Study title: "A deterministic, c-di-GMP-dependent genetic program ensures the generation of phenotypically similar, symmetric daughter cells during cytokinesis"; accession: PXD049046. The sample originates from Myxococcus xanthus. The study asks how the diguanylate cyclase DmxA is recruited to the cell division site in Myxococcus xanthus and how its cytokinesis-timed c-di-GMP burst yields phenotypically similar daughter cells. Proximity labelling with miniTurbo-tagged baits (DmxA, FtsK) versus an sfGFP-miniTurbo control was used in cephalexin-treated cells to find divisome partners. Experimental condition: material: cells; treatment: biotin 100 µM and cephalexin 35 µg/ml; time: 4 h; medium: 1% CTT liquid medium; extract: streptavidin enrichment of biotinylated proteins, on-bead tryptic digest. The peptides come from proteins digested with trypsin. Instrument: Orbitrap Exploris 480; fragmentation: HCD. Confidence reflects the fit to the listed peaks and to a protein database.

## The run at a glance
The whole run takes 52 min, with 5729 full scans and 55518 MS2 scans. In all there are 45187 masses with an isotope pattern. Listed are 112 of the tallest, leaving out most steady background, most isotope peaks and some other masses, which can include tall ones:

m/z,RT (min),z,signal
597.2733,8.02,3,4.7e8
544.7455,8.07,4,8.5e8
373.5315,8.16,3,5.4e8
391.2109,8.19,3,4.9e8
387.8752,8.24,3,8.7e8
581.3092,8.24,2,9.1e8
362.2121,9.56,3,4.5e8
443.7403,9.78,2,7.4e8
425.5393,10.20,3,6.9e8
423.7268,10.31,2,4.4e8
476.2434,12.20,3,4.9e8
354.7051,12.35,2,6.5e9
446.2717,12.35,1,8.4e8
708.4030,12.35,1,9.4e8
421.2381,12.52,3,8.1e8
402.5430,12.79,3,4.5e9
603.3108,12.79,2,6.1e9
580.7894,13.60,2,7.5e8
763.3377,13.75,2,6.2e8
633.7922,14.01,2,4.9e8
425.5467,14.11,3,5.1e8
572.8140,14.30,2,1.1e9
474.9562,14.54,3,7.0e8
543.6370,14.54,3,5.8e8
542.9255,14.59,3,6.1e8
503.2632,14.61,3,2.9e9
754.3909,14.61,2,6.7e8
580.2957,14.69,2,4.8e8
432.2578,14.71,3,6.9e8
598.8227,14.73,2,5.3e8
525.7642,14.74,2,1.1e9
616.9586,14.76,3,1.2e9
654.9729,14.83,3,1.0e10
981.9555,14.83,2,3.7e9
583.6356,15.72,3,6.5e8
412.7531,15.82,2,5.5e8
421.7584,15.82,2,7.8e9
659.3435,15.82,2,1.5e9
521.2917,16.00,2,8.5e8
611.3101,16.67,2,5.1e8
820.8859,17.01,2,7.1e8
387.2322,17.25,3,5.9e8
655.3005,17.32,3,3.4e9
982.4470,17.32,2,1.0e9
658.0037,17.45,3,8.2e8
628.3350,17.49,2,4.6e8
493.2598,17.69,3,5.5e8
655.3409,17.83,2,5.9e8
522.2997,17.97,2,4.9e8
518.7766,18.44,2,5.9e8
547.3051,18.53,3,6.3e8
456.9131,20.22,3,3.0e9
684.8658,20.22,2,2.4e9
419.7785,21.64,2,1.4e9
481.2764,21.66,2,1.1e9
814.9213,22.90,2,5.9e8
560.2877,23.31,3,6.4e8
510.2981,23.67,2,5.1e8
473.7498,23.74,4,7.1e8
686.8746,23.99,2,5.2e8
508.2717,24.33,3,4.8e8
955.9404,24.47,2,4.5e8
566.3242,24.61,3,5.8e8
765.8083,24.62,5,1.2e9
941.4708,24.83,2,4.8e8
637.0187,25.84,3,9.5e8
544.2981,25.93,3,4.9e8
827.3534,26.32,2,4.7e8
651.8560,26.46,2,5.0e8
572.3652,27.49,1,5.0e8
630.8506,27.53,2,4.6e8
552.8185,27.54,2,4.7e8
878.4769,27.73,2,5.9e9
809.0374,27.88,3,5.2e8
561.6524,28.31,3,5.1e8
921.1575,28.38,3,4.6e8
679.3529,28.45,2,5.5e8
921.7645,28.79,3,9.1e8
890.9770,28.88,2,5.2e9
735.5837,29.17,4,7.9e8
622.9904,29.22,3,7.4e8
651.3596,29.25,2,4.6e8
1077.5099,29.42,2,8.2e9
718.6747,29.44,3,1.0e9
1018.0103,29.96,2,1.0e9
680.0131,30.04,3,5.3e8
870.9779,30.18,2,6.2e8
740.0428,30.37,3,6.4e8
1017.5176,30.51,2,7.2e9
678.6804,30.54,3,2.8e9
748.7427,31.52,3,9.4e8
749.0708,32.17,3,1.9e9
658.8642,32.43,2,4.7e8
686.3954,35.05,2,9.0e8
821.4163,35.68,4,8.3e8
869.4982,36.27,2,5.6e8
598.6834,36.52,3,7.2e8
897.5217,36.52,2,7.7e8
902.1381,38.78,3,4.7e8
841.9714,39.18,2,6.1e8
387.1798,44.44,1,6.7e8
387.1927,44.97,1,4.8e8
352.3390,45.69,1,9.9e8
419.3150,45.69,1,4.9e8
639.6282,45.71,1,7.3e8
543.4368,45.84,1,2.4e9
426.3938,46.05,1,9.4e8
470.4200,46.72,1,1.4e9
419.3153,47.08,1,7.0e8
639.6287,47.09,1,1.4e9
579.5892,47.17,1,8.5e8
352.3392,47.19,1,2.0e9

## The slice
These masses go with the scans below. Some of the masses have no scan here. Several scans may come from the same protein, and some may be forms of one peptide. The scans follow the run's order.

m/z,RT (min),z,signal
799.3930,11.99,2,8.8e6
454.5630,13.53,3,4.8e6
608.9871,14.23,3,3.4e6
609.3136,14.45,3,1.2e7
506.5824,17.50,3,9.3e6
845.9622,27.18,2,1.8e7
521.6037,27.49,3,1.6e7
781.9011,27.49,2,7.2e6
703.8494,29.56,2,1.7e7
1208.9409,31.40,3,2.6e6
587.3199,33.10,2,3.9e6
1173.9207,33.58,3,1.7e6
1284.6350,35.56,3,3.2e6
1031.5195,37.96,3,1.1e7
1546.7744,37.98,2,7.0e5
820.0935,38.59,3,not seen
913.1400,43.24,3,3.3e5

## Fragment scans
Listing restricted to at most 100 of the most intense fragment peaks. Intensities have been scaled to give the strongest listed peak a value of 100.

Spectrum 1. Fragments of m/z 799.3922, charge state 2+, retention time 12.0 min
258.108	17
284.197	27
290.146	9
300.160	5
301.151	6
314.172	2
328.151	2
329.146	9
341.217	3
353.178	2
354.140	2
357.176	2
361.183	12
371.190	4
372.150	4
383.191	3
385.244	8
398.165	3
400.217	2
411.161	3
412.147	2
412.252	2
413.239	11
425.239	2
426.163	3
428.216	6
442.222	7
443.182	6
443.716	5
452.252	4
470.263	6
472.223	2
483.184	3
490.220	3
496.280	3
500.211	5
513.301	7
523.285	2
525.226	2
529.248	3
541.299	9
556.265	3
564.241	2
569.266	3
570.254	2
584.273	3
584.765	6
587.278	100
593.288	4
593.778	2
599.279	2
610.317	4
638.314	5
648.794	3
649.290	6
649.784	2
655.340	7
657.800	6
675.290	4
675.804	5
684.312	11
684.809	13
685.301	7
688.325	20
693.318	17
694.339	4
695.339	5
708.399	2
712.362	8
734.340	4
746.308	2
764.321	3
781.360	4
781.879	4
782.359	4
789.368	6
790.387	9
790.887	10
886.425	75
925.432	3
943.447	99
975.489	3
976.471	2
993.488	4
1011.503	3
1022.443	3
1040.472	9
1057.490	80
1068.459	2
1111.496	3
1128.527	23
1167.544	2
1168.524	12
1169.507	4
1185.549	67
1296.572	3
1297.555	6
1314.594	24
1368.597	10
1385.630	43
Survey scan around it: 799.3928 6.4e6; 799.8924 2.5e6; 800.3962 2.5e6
Fragment ions: y2 +DR (290.146); y3 +A (361.183); y4 +E (490.220); y5 +P (587.278); y6 +T (688.325); y7 +T (789.368); y8 +P (886.425); y8(2+) (443.716); y9 +G (943.447); y9(2+) (472.223); y10 +N (1057.490); y10(2+) (529.248); y11 +A (1128.527); y12 +G (1185.549); y13 +E (1314.594); y13(2+) (657.800); y14 +A (1385.630); y14(2+) (693.318); b3 +LVA (284.197); b4 +E (413.239); b5 +G (470.263); b6 +A (541.299); b7 +N (655.340); b8 +G (712.362); b11 +PTT (1011.503); y5-18 (569.266); y5-17 (570.254); y9-18 (925.432); y10-17 (1040.472); y11-17 (1111.496); y12-18 (1167.544); y12-17 (1168.524); y12-18(2+) (584.273); y12-17(2+) (584.765); y13-18 (1296.572); y13-17 (1297.555); y13-18(2+) (648.794); y13-17(2+) (649.290); y14-17 (1368.597); y14-18(2+) (684.312); y14-17(2+) (684.809); y15-17(2+) (734.340); b5-18 (452.252); b6-18 (523.285); b7-17 (638.314); b8-17 (695.339); a4 (385.244); a6 (513.301); precursor-18(2+) (790.387); precursor-17(2+) (790.887); int AEG (258.108); int TPE (328.151); int AEGA (329.146); int VAEG (357.176); int EGAN (372.150)
Candidates:
1. LVAEGANGPTTPEADR (almost certain)
Source protein: Glu/Leu/Phe/Val dehydrogenase family protein (MXAN_4327, Q1D4C2)

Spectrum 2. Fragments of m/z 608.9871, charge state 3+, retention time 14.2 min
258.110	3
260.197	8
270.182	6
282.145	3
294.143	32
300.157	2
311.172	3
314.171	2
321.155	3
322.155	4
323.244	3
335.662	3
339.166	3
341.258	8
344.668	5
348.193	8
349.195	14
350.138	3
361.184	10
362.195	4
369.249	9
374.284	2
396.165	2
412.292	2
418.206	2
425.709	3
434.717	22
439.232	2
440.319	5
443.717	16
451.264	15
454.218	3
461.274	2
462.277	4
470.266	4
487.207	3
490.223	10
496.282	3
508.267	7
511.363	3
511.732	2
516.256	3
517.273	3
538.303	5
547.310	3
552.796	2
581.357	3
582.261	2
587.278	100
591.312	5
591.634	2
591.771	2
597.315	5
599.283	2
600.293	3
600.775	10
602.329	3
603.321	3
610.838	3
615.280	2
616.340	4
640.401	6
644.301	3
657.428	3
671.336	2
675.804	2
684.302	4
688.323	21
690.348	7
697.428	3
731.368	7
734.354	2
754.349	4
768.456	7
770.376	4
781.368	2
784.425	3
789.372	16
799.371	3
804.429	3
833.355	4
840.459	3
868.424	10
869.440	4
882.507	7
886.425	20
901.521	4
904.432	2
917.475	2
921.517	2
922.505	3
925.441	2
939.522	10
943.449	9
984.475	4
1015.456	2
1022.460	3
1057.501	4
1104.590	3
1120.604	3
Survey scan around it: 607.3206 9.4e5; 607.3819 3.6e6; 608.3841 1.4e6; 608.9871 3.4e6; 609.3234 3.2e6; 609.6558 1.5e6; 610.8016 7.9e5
Against scan 1, this peptide measures about 227.17 Da heavier. Recurring here: that scan's y4, y5, y6, y7, y8, y8(2+), y9 and y10. Shifted by that mass: that scan's b3 to 511.363 (b5 here), b4 to 640.401 (b6 here), b5 to 697.428 (b7 here), b6 to 768.456 (b8 here), b7 to 882.507 (b9 here).
Fragment ions: y3 +ADR (361.184); y4 +E (490.223); y5 +P (587.278); y5(2+) (294.143); y6 +T (688.323); y6(2+) (344.668); y7 +T (789.372); y8 +P (886.425); y8(2+) (443.717); y9 +G (943.449); y10 +N (1057.501); b3 +VKL (341.258); b4 +V (440.319); b5 +A (511.363); b6 +E (640.401); b7 +G (697.428); b8 +A (768.456); b9 +N (882.507); b10 +G (939.522); b10(2+) (470.266); y6-18(2+) (335.662); y8-18 (868.424); y8-18(2+) (434.717); y9-18 (925.441); y14-18(2+) (684.302); y15-17(2+) (734.354); b3-18 (323.244); b10-18 (921.517); b10-17 (922.505); b12-17 (1120.604); b13-18(2+) (610.838); precursor-17(3+) (603.321); int AEG (258.110); int VAE-18 (282.145); int VAE (300.157); int KLVA (412.292)
Candidates:
1. VKLVAEGANGPTTPEADR (almost certain)
Source protein: Glu/Leu/Phe/Val dehydrogenase family protein (MXAN_4327, Q1D4C2)

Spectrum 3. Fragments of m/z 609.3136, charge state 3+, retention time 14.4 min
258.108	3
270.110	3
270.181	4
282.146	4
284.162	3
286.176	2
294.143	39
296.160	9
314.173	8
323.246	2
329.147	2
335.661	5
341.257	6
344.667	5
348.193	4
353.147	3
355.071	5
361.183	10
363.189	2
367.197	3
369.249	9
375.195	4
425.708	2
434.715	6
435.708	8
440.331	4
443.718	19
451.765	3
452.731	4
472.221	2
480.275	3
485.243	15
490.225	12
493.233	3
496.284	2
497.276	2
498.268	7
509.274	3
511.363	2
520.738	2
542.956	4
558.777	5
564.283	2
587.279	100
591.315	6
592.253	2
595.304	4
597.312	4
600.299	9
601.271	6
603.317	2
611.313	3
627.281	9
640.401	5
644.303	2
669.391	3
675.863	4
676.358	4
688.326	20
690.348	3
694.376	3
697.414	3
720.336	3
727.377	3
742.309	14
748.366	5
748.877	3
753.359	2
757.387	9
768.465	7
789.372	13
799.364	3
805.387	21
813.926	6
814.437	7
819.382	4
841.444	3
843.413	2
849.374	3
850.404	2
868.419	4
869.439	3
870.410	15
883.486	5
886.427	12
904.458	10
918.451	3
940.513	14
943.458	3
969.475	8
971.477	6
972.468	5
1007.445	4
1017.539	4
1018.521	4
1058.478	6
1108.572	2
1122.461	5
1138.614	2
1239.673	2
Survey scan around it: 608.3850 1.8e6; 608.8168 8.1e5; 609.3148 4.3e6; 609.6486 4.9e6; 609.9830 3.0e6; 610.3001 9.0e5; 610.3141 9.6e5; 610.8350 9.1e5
Compared with scan 2, the neutral mass is about 0.98 Da heavier. Shared peaks include scan 2's y5, y5(2+), y6, y6(2+), y7, y8, y8(2+) and y9. Shifted by that mass: scan 2's b9 to 883.486, b10 to 940.513, y10 to 1058.478.
Fragment ions: y3 +ADR (361.183); y4 +E (490.225); y5 +P (587.279); y5(2+) (294.143); y6 +T (688.326); y6(2+) (344.667); y7 +T (789.372); y8 +P (886.427); y8(2+) (443.718); y9 +G (943.458); y9(2+) (472.221); y10 +N(deam) (1058.478); b3 +VKL (341.257); b4 +V (440.331); b5 +A (511.363); b6 +E (640.401); b7 +G (697.414); b8 +A (768.465); b9 +N(deam) (883.486); b10 +G (940.513); b12 +PT (1138.614); b13 +T (1239.673); y6-18(2+) (335.661); y8-18 (868.419); y8-18(2+) (434.715); y10-18(2+) (520.738); b3-18 (323.246); precursor-18(3+) (603.317); int AEG (258.108); int N(deam)GP (270.110); int AEGA (329.147)
Candidates:
1. VKLVAEGAN(deam)GPTTPEADR (almost certain)
Source protein: Glu/Leu/Phe/Val dehydrogenase family protein (MXAN_4327, Q1D4C2)

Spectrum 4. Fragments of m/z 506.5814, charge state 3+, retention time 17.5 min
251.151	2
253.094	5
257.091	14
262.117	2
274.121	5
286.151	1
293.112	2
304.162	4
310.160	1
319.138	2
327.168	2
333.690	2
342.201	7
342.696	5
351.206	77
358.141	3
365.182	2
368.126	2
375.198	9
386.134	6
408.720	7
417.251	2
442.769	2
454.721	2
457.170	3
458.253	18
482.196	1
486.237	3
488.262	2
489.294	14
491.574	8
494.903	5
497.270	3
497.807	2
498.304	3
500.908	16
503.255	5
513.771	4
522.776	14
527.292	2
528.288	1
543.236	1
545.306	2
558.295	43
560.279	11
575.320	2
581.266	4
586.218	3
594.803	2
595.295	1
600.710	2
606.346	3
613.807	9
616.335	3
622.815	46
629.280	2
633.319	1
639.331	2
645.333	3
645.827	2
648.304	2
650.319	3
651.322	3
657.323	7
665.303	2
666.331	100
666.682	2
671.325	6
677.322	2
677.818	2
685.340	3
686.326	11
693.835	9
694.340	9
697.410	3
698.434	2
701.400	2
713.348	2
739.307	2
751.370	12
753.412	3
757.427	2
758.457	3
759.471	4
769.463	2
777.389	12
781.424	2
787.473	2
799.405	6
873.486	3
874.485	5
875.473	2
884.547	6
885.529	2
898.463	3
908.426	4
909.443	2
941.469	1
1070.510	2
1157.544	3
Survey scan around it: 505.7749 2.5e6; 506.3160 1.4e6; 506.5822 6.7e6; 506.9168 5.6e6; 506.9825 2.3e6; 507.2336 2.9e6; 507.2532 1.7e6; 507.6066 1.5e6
Fragment ions: y2 +ER (304.162); y5 +QRL (701.400); y5(2+) (351.206); y6(2+) +D (408.720); y7(2+) +V (458.253); y8(2+) +E (522.776); y9(2+) +A (558.295); y10(2+) +E (622.815); y11(2+) +S (666.331); b2 +WS (274.121); y2-18 (286.151); y5-18(2+) (342.201); y5-17(2+) (342.696); y6-17 (799.405); y8-18(2+) (513.771); y10-18(2+) (613.807); y11-18(2+) (657.323); precursor-17(3+) (500.908); int QRLE (527.292)
Candidates:
1. WSEAEVDQRLER (almost certain)
Source protein: Glu/Leu/Phe/Val dehydrogenase family protein (MXAN_4327, Q1D4C2)

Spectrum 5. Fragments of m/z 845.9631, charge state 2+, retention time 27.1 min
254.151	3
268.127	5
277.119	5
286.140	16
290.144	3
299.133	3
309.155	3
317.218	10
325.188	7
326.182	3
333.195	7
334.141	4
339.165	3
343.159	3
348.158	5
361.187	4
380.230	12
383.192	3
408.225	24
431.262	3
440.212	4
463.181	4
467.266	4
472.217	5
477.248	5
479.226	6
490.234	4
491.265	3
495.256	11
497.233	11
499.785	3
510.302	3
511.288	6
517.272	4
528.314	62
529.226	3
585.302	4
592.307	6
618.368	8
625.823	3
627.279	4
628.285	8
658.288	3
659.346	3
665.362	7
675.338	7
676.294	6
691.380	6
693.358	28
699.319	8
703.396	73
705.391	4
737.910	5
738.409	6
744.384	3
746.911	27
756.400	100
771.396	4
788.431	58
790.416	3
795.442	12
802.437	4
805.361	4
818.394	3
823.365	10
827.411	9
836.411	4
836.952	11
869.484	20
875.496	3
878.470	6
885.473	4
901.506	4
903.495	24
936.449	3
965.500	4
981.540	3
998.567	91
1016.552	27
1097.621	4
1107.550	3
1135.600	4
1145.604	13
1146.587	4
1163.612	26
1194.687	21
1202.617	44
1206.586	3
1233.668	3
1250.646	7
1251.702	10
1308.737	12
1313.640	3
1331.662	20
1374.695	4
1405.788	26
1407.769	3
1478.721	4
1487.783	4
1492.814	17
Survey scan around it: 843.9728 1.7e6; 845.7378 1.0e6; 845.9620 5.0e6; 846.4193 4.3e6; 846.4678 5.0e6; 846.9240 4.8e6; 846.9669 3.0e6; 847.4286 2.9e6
Fragment ions: y3 +LGK (317.218); y4 +N (431.262); y5 +P (528.314); y6 +Y (691.380); y7 +P (788.431); y8 +L (901.506); y9 +P (998.567); y9(2+) (499.785); y10 +V (1097.621); y11 +P (1194.687); y12 +G (1251.702); y13 +G (1308.737); y14 +P (1405.788); y14(2+) (703.396); y15 +S (1492.814); y15(2+) (746.911); y16(2+) +P (795.442); b3 +TPS (286.140); b4 +P (383.192); b5 +G (440.212); b6 +G (497.233); b8 +PV (693.358); b9 +P (790.416); b10 +L (903.495); b12 +PY (1163.612); b14 +PN (1374.695); b15 +L (1487.783); y5-17 (511.288); y7-17 (771.396); y9-17 (981.540); y9-17(2+) (491.265); y15-18(2+) (737.910); y15-17(2+) (738.409); b3-18 (268.127); b6-18 (479.226); b8-18 (675.338); b10-18 (885.473); b12-18 (1145.604); a8 (665.362); a10 (875.496); precursor-18(2+) (836.952); int GPV (254.151); int SPGG (299.133); int PGGP (309.155); int PNL (325.188); int PSPG (339.165); int PGGPV (408.225); int PYPN (472.217); int PYPNL (585.302)
Candidates:
1. TPSPGGPVPLPYPNLGK (almost certain)
Source protein: Uncharacterized protein (MXAN_2100, Q1DAJ5)

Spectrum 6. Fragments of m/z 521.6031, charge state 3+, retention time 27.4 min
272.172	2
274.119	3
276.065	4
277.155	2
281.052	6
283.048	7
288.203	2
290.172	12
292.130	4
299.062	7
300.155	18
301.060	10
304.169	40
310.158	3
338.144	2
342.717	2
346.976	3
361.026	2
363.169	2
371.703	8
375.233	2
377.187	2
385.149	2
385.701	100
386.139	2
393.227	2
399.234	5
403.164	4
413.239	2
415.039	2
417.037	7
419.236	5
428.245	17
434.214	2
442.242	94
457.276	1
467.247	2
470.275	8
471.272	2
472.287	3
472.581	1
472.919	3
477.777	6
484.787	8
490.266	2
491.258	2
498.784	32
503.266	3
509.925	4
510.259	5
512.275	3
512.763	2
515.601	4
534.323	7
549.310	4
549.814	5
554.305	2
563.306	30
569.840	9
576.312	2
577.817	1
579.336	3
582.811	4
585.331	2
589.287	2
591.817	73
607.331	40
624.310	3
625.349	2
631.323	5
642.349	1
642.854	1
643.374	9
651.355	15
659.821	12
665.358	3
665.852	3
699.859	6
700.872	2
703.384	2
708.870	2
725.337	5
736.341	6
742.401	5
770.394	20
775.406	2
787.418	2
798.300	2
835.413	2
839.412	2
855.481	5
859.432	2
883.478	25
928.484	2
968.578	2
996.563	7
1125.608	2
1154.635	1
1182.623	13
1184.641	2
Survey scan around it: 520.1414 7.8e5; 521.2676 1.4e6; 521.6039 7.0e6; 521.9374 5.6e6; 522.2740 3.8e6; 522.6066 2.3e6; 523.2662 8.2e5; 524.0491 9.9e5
Fragment ions: b3 +RIE (399.234); b4 +A (470.275); b5 +H (607.331); b5(2+) (304.169); b6 +Y (770.394); b6(2+) (385.701); b7 +L (883.478); b7(2+) (442.242); b8 +L (996.563); b8(2+) (498.784); b9 +E (1125.608); b9(2+) (563.306); b10 +G (1182.623); b10(2+) (591.817); b12(2+) +FS (708.870); y3-18 (363.169); y7-18 (775.406); b6-17(2+) (377.187); b9-18(2+) (554.305); b10-18(2+) (582.811); b12-18(2+) (699.859); a5 (579.336); a6 (742.401); a7 (855.481); a10 (1154.635); precursor-18(3+) (515.601); int GFS-18 (274.119); int YL (277.155); int GFS (292.130); int LEG (300.155); int EAH (338.144); int LLEG (413.239)
Candidates:
1. RIEAHYLLEGFSQ (almost certain)
Source protein: Glu/Leu/Phe/Val dehydrogenase family protein (MXAN_4327, Q1D4C2)

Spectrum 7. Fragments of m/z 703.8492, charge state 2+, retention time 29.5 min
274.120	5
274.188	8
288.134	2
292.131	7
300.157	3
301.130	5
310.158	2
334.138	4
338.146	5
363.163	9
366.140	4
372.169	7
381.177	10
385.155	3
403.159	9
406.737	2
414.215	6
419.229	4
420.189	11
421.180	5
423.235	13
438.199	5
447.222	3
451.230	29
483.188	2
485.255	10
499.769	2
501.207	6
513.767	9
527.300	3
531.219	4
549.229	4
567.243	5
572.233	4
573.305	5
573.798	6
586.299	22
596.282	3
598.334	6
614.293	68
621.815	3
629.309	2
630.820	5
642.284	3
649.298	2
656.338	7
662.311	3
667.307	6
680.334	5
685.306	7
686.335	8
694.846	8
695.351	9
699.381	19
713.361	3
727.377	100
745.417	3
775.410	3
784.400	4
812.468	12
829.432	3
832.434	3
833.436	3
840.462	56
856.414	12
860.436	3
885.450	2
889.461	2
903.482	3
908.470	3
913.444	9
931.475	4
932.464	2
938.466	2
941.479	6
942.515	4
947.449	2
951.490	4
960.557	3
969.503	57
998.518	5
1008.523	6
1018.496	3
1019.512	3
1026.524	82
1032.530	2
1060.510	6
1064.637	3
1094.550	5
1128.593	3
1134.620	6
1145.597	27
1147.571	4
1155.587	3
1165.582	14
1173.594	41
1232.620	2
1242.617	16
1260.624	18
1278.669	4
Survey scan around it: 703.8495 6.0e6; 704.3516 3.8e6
Relative to scan 6, this peptide measures about 156.10 Da lighter. Shifted by that mass: that scan's b5 to 451.230 (b4 here), b6 to 614.293 (b5 here), b7 to 727.377 (b6 here), b8 to 840.462 (b7 here), b9 to 969.503 (b8 here).
Fragment ions: y3 +FSQ (381.177); y4 +G (438.199); y5 +E (567.243); b4 (451.230); b5 +Y (614.293); b6 +L (727.377); b7 +L (840.462); b8 +E (969.503); b8(2+) (485.255); b9 +G (1026.524); b9(2+) (513.767); b10 +F (1173.594); b11 +S (1260.624); b11(2+) (630.820); y3-18 (363.163); y4-18 (420.189); y5-18 (549.229); y6-18 (662.311); y8-18 (938.466); b5-18 (596.282); b8-18 (951.490); b9-18 (1008.523); b10-18 (1155.587); b11-18 (1242.617); b11-18(2+) (621.815); a4 (423.235); a5 (586.299); a6 (699.381); a7 (812.468); a10 (1145.597); precursor-18(2+) (694.846); int GFS-18 (274.120); int GFS (292.131); int LEG (300.157); int HY (301.130); int EGF (334.138); int EAH (338.146); int AHY (372.169); int HYL (414.215); int LEGF (447.222); int EAHY (501.207); int HYLL (527.300); precursor-18(2+) isotope (695.351)
Candidates:
1. IEAHYLLEGFSQ (almost certain)
Source protein: Glu/Leu/Phe/Val dehydrogenase family protein (MXAN_4327, Q1D4C2)
Looks chimeric with: KIAWYEVLAGEK/2 at m/z 703.89, with y8 (908.470); y9 (1094.550); y10 (1165.582); y11 (1278.669)

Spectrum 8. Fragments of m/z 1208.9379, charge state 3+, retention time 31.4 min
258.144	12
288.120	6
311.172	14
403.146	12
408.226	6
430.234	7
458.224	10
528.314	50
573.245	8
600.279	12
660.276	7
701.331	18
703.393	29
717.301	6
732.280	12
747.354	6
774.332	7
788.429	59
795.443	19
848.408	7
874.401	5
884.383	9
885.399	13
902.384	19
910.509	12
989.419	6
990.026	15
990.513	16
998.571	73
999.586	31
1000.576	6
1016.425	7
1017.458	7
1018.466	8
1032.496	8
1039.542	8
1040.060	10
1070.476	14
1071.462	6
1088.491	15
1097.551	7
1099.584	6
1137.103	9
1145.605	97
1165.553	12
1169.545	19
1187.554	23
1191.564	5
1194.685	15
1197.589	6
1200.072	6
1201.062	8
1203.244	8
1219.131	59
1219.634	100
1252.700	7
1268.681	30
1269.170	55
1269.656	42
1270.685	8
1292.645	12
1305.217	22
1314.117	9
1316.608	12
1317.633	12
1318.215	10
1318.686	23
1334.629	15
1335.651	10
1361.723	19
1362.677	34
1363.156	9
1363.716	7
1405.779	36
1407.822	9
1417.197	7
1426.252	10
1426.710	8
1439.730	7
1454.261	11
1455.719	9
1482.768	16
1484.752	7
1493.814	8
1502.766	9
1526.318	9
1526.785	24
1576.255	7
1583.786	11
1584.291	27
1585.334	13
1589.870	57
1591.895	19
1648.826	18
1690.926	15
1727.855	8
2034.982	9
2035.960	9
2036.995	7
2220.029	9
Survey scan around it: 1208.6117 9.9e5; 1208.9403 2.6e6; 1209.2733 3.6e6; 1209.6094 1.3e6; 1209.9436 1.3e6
Fragment ions: y5 (528.314); y7 +PY (788.429); y9 +PL (998.571); y11 +PV (1194.685); y14 +PGG (1405.779); y14(2+) (703.393); y16 +PS (1589.870); y16(2+) (795.443); y17 +T (1690.926); y19(2+) +C(cam)K (990.026); y20(2+) +V (1039.542); y22(2+) +PD (1145.605); y23(2+) +F (1219.131); y24(2+) +V (1268.681); y25(2+) +V (1318.215); y26(2+) +S (1361.723); y28(2+) +GQ (1454.261); y29(2+) +G (1482.768); y31(2+) +DS (1583.786); b3 +GIS (258.144); b5 +AE (458.224); b6 +D (573.245); b7 +S (660.276); b8 +G (717.301); b9 +G (774.332); b10 +Q (902.384); b11 +S (989.419); b12 +V (1088.491); b13 +V (1187.554); b14 +F (1334.629); b20 (2034.982); y22-17(2+) (1137.103); b4-18 (311.172); b10-18 (884.383); b12-18 (1070.476); b12-17 (1071.462); b13-18 (1169.545); b14-18 (1316.608); int SAE (288.120); int SAED (403.146); int PGGPV (408.226); int PDVC(cam)K (600.279); int PDVC(cam)KT (701.331); y23(2+) isotope (1219.634); y31(2+) isotope (1584.291)
Candidates:
1. GISAEDSGGQSVVFPDVC(cam)KTPSPGGPVPLPYPNLGK isolated at M+1 (highly likely)
Source protein: Uncharacterized protein (MXAN_2100, Q1DAJ5)

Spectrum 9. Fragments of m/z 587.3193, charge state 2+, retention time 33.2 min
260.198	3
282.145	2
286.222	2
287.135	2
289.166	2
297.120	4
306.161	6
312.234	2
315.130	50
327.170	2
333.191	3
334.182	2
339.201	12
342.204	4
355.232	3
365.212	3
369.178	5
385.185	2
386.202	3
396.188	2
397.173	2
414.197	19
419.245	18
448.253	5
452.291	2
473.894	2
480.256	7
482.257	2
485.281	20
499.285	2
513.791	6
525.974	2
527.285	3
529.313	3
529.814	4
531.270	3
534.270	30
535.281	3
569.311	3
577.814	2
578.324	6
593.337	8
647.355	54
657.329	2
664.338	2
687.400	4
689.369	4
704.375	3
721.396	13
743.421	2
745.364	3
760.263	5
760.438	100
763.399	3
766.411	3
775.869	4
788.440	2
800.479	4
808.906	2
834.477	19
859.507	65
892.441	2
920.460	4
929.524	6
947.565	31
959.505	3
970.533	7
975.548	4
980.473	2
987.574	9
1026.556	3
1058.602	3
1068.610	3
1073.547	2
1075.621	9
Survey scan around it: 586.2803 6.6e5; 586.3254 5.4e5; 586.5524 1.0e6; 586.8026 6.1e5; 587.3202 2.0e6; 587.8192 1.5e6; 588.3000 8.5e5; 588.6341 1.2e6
Fragment ions: y2 +MR (306.161); y3 +L (419.245); y4 +D (534.270); y5 +L (647.355); y6 +L (760.438); y7 +V (859.507); y8 +Q (987.574); y9 +A (1058.602); b3 +DAQ (315.130); b4 +V (414.197); b5 +L (527.285); y6-17 (743.421); y8-17 (970.533); y8-18(2+) (485.281); b3-18 (297.120); b4-18 (396.188); b4-17 (397.173); a3 (287.135); a4 (386.202); a5 (499.285); int LLD (342.204)
Candidates:
1. DAQVLLDLMR (almost certain)
Source protein: YdhG-like domain-containing protein (BHS09_11345, A0AAE6G7J0)

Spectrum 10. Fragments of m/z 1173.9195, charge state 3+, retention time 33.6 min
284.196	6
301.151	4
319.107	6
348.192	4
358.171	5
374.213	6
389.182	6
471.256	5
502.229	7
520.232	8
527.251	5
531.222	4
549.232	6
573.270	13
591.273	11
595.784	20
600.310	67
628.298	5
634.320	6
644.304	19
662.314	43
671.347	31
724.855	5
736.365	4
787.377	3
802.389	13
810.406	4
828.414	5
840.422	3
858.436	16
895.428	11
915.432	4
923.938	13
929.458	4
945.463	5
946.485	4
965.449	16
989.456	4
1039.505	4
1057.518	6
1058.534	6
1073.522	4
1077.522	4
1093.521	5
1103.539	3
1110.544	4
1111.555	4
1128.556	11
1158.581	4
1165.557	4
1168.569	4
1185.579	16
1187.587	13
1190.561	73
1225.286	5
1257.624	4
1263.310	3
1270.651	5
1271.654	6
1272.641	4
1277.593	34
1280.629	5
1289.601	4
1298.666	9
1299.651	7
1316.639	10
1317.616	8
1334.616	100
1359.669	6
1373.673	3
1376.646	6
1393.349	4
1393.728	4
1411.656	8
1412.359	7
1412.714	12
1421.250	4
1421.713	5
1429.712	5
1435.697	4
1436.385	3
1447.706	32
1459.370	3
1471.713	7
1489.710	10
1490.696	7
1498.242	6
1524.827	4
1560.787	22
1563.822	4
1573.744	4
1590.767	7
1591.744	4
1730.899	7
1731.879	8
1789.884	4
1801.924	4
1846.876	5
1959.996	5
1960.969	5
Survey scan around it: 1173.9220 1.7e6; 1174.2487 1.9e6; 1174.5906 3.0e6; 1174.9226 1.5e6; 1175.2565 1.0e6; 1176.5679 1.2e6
Fragment ions: y3 +QAR (374.213); y5 +PE (600.310); y6 +A (671.347); y7 +M (802.389); y8 +Y (965.449); y9 +Q (1093.521); y10 +P (1190.561); y10(2+) (595.784); y11 +S (1277.593); y12 +G (1334.616); y13 +L (1447.706); y14 +I (1560.787); y16 +GI (1730.899); y17 +A (1801.924); y27(2+) (1429.712); b3 +SFI (348.192); b5 +GD (520.232); b6 +A (591.273); b7 +A (662.314); b9 +PV (858.436); b10 +S (945.463); b11 +Q (1073.522); b13 +DT (1289.601); b14 +S (1376.646); b15 +I (1489.710); b16 +T (1590.767); b18 +QA (1789.884); b19 +G (1846.876); b5-18 (502.229); b6-18 (573.270); b7-18 (644.304); b9-18 (840.422); b15-18 (1471.713); b16-17 (1573.744); a7 (634.320); int GII (284.196); int TQA (301.151); int TQAG (358.171); int PQY (389.182)
Candidates:
1. SFIGDAAPVSQDTSITQAGIILGSPQYMAPEQAR (almost certain)
Source protein: non-specific serine/threonine protein kinase (HNV28_35600, A0A7Y4MUV7)

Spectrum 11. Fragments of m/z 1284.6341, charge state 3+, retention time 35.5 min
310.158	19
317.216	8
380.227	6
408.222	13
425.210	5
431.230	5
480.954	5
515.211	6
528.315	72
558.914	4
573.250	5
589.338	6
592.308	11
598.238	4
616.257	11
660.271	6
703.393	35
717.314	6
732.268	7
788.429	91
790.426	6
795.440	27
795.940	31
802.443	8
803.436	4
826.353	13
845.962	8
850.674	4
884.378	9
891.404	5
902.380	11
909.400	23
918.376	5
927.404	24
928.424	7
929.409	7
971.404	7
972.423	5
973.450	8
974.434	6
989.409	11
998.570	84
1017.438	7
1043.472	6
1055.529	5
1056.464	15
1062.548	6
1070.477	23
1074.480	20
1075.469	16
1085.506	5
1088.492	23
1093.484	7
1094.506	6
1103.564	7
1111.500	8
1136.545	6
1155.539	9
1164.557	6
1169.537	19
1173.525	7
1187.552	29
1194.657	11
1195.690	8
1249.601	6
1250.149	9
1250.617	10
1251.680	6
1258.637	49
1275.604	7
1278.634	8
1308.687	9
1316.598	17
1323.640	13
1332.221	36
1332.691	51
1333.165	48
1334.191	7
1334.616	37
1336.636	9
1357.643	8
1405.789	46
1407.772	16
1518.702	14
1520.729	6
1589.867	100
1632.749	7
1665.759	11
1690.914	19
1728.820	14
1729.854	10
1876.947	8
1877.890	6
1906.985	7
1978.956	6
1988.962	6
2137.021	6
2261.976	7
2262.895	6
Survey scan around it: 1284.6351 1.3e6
Fragment ions: y3 +LGK (317.216); y5 +PN (528.315); y7 +PY (788.429); y9 +PL (998.570); y14 (1405.789); y14(2+) (703.393); y16 +PS (1589.867); y16(2+) (795.440); y17 +T (1690.914); y17(2+) (845.962); y22(2+) (1258.637); b6 (573.250); b7 +S (660.271); b8 +G (717.314); b10 +GQ (902.380); b11 +S (989.409); b12 +V (1088.492); b13 +V (1187.552); b14 +F (1334.616); y11-17(2+) (589.338); y22-17(2+) (1250.149); y23-17(2+) (1323.640); b10-18 (884.378); b11-18 (971.404); b12-18 (1070.477); b13-18 (1169.537); b14-18 (1316.598); int PGGPV (408.222); int C(cam)K(bio) (515.211); int C(cam)K(bio)T (616.257); int PDVC(cam)K(bio) (826.353); int PDVC(cam)K(bio)T (927.404); y16(2+) isotope (795.940)
Candidates:
1. GISAEDSGGQSVVFPDVC(cam)K(bio)TPSPGGPVPLPYPNLGK isolated at M+2 (about even)
Source protein: Uncharacterized protein (MXAN_2100, Q1DAJ5), if the peptide is right

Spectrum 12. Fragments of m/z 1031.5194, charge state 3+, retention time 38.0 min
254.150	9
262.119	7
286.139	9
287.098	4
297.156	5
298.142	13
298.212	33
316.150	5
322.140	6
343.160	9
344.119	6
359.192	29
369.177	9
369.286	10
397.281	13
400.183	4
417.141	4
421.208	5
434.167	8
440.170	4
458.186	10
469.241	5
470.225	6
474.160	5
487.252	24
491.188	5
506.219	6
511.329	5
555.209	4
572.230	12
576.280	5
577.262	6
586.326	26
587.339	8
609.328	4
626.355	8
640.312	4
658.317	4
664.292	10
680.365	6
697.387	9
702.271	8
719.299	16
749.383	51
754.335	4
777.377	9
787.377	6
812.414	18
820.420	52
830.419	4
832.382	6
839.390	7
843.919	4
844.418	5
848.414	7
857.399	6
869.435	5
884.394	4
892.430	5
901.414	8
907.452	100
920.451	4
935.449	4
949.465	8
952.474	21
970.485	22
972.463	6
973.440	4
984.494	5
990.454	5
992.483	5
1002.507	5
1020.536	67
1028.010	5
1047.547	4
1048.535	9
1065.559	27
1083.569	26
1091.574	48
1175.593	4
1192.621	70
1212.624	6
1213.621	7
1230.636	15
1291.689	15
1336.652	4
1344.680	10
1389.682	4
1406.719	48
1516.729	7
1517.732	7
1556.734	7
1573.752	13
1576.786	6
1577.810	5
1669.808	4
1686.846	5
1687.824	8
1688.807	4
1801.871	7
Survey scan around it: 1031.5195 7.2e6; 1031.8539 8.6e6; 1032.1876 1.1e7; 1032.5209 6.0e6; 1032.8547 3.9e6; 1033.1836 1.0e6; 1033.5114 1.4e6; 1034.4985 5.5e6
Fragment ions: y3 +DPK (359.192); y4 +Q (487.252); y6 +YV (749.383); y7 +A (820.420); y8 +S (907.452); y9 +L (1020.536); y10 +A (1091.574); y11 +T (1192.621); y12 +V (1291.689); y13 +D (1406.719); b3 +LLA (298.212); b4 +V (397.281); b5 +N (511.329); b6 +D (626.355); b7 +A (697.387); b8 +D (812.414); b9 +G (869.435); b10 +T (970.485); b11 +I (1083.569); b12 +F (1230.636); b13 +N (1344.680); b15 +GD (1516.729); b16 +G (1573.752); b17 +I (1686.846); b18 +D (1801.871); y4-18 (469.241); y4-17 (470.225); y11-17 (1175.593); y13-17 (1389.682); b6-17 (609.328); b7-17 (680.365); b10-18 (952.474); b11-18 (1065.559); b12-18 (1212.624); b12-17 (1213.621); b16-17 (1556.734); b17-17 (1669.808); a4 (369.286); int FN (262.119); int DGI (286.139); int NGD (287.098); int DVT-18 (298.142); int DVT (316.150); int SAY (322.140); int VQD (343.160); int NGDG (344.119); int AVND (400.183); int SAYV (421.208); int FNGD (434.167); b15 isotope (1517.732)
Candidates:
1. LLAVNDADGTIFNGDGIDVTALSAYVQDPK (almost certain)
Source protein: Glu/Leu/Phe/Val dehydrogenase family protein (MXAN_4327, Q1D4C2)

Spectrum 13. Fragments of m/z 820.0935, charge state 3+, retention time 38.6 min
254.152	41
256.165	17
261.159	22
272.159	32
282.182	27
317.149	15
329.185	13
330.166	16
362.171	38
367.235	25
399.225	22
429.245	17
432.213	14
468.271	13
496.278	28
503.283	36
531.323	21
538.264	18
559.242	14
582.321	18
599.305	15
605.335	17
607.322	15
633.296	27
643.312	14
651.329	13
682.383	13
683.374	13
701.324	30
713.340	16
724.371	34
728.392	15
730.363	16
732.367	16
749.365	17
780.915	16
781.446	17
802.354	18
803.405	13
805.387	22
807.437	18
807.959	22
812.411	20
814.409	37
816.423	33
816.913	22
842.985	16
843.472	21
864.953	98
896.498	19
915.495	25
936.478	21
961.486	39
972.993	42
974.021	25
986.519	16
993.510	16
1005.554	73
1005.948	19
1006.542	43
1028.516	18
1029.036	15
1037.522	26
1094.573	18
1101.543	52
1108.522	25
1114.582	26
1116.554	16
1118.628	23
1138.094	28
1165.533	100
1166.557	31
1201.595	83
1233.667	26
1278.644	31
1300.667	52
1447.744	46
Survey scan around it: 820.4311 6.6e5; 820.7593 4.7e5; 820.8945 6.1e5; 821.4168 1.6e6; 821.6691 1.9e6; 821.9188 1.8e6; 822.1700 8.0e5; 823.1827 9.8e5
Fragment ions: y5 (531.323); y8 +DLH (896.498); y10 +SM (1114.582); y11 +S (1201.595); y12 +V (1300.667); y13 +F (1447.744); y13(2+) (724.371); y14(2+) +L (780.915); y15(2+) +A (816.423); y16(2+) +P (864.953); y17(2+) +T (915.495); y18(2+) +D (972.993); y19(2+) +E (1037.522); b3 +ALS (272.159); b7 (730.363); y15-18(2+) (807.437); y19-18(2+) (1028.516); b3-18 (254.152); b4-18 (367.235); b5-18 (496.278); b10-18 (993.510); precursor-17(3+) (814.409); int LAA (256.165); int PAL (282.182); int SLE (330.166)
Candidates:
1. ALSLEDTPALFVSSMDLHTLAAR (almost certain)
Source protein: Polyketide/non-ribosomal peptide synthetase (MXAN_2798, Q1D8K8)

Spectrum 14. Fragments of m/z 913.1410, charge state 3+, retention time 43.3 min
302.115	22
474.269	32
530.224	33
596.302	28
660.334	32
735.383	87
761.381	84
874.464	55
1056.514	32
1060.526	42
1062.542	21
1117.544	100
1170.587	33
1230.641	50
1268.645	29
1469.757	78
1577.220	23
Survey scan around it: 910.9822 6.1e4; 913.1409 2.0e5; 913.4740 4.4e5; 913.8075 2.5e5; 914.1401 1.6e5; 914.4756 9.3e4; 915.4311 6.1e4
Fragment ions: y4 (474.269); y6 +AD (660.334); y7 +T (761.381); y8 +I (874.464); y10 +GE (1060.526); y11 +G (1117.544); y12 +L (1230.641); y15 +PAA (1469.757); y15(2+) (735.383); b4 (530.224); b9 (1056.514); b11 +LV (1268.645); int WD (302.115)
Candidates:
1. DLWDVQADILVPAALGGEITADVAER (highly likely)
Source protein: Glu/Leu/Phe/Val dehydrogenase family protein (MXAN_4327, Q1D4C2)

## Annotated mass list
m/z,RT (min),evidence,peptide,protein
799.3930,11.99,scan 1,LVAEGANGPTTPEADR,Glu/Leu/Phe/Val dehydrogenase family protein (Q1D4C2)
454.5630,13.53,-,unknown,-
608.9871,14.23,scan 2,VKLVAEGANGPTTPEADR,Glu/Leu/Phe/Val dehydrogenase family protein (Q1D4C2)
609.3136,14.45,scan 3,VKLVAEGAN(deam)GPTTPEADR,Glu/Leu/Phe/Val dehydrogenase family protein (Q1D4C2)
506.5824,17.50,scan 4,WSEAEVDQRLER,Glu/Leu/Phe/Val dehydrogenase family protein (Q1D4C2)
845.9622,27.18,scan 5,TPSPGGPVPLPYPNLGK,Uncharacterized protein (Q1DAJ5)
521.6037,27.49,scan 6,RIEAHYLLEGFSQ,Glu/Leu/Phe/Val dehydrogenase family protein (Q1D4C2)
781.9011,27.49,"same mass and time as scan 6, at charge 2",RIEAHYLLEGFSQ,Glu/Leu/Phe/Val dehydrogenase family protein (Q1D4C2)
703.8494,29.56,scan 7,IEAHYLLEGFSQ,Glu/Leu/Phe/Val dehydrogenase family protein (Q1D4C2)
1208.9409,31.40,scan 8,GISAEDSGGQSVVFPDVC(cam)KTPSPGGPVPLPYPNLGK isolated at M+1,Uncharacterized protein (Q1DAJ5)
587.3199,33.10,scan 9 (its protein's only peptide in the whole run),DAQVLLDLMR,YdhG-like domain-containing protein (A0AAE6G7J0) (rests on one peptide)
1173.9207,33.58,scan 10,SFIGDAAPVSQDTSITQAGIILGSPQYMAPEQAR,non-specific serine/threonine protein kinase (A0A7Y4MUV7)
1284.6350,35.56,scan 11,GISAEDSGGQSVVFPDVC(cam)K(bio)TPSPGGPVPLPYPNLGK isolated at M+2 (only a guess),"Uncharacterized protein (Q1DAJ5), if the peptide is right"
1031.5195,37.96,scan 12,LLAVNDADGTIFNGDGIDVTALSAYVQDPK,Glu/Leu/Phe/Val dehydrogenase family protein (Q1D4C2)
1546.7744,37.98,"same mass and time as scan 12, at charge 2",LLAVNDADGTIFNGDGIDVTALSAYVQDPK,Glu/Leu/Phe/Val dehydrogenase family protein (Q1D4C2)
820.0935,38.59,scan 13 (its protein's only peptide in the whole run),ALSLEDTPALFVSSMDLHTLAAR,Polyketide/non-ribosomal peptide synthetase (Q1D8K8) (rests on one peptide)
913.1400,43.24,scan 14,DLWDVQADILVPAALGGEITADVAER,Glu/Leu/Phe/Val dehydrogenase family protein (Q1D4C2)

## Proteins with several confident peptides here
- Scans 1, 2, 3, 4, 6, 7, 12 and 14: 7 peptides of Glu/Leu/Phe/Val dehydrogenase family protein (MXAN_4327, Q1D4C2). These scans cover residues 310-339, 358-383, 386-403, 439-450 and 497-509 of its 509 residues.
- Scans 5 and 8: 2 peptides of Uncharacterized protein (MXAN_2100, Q1DAJ5). These scans cover residues 12-47 of its 128 residues. Scan 11 may belong here too.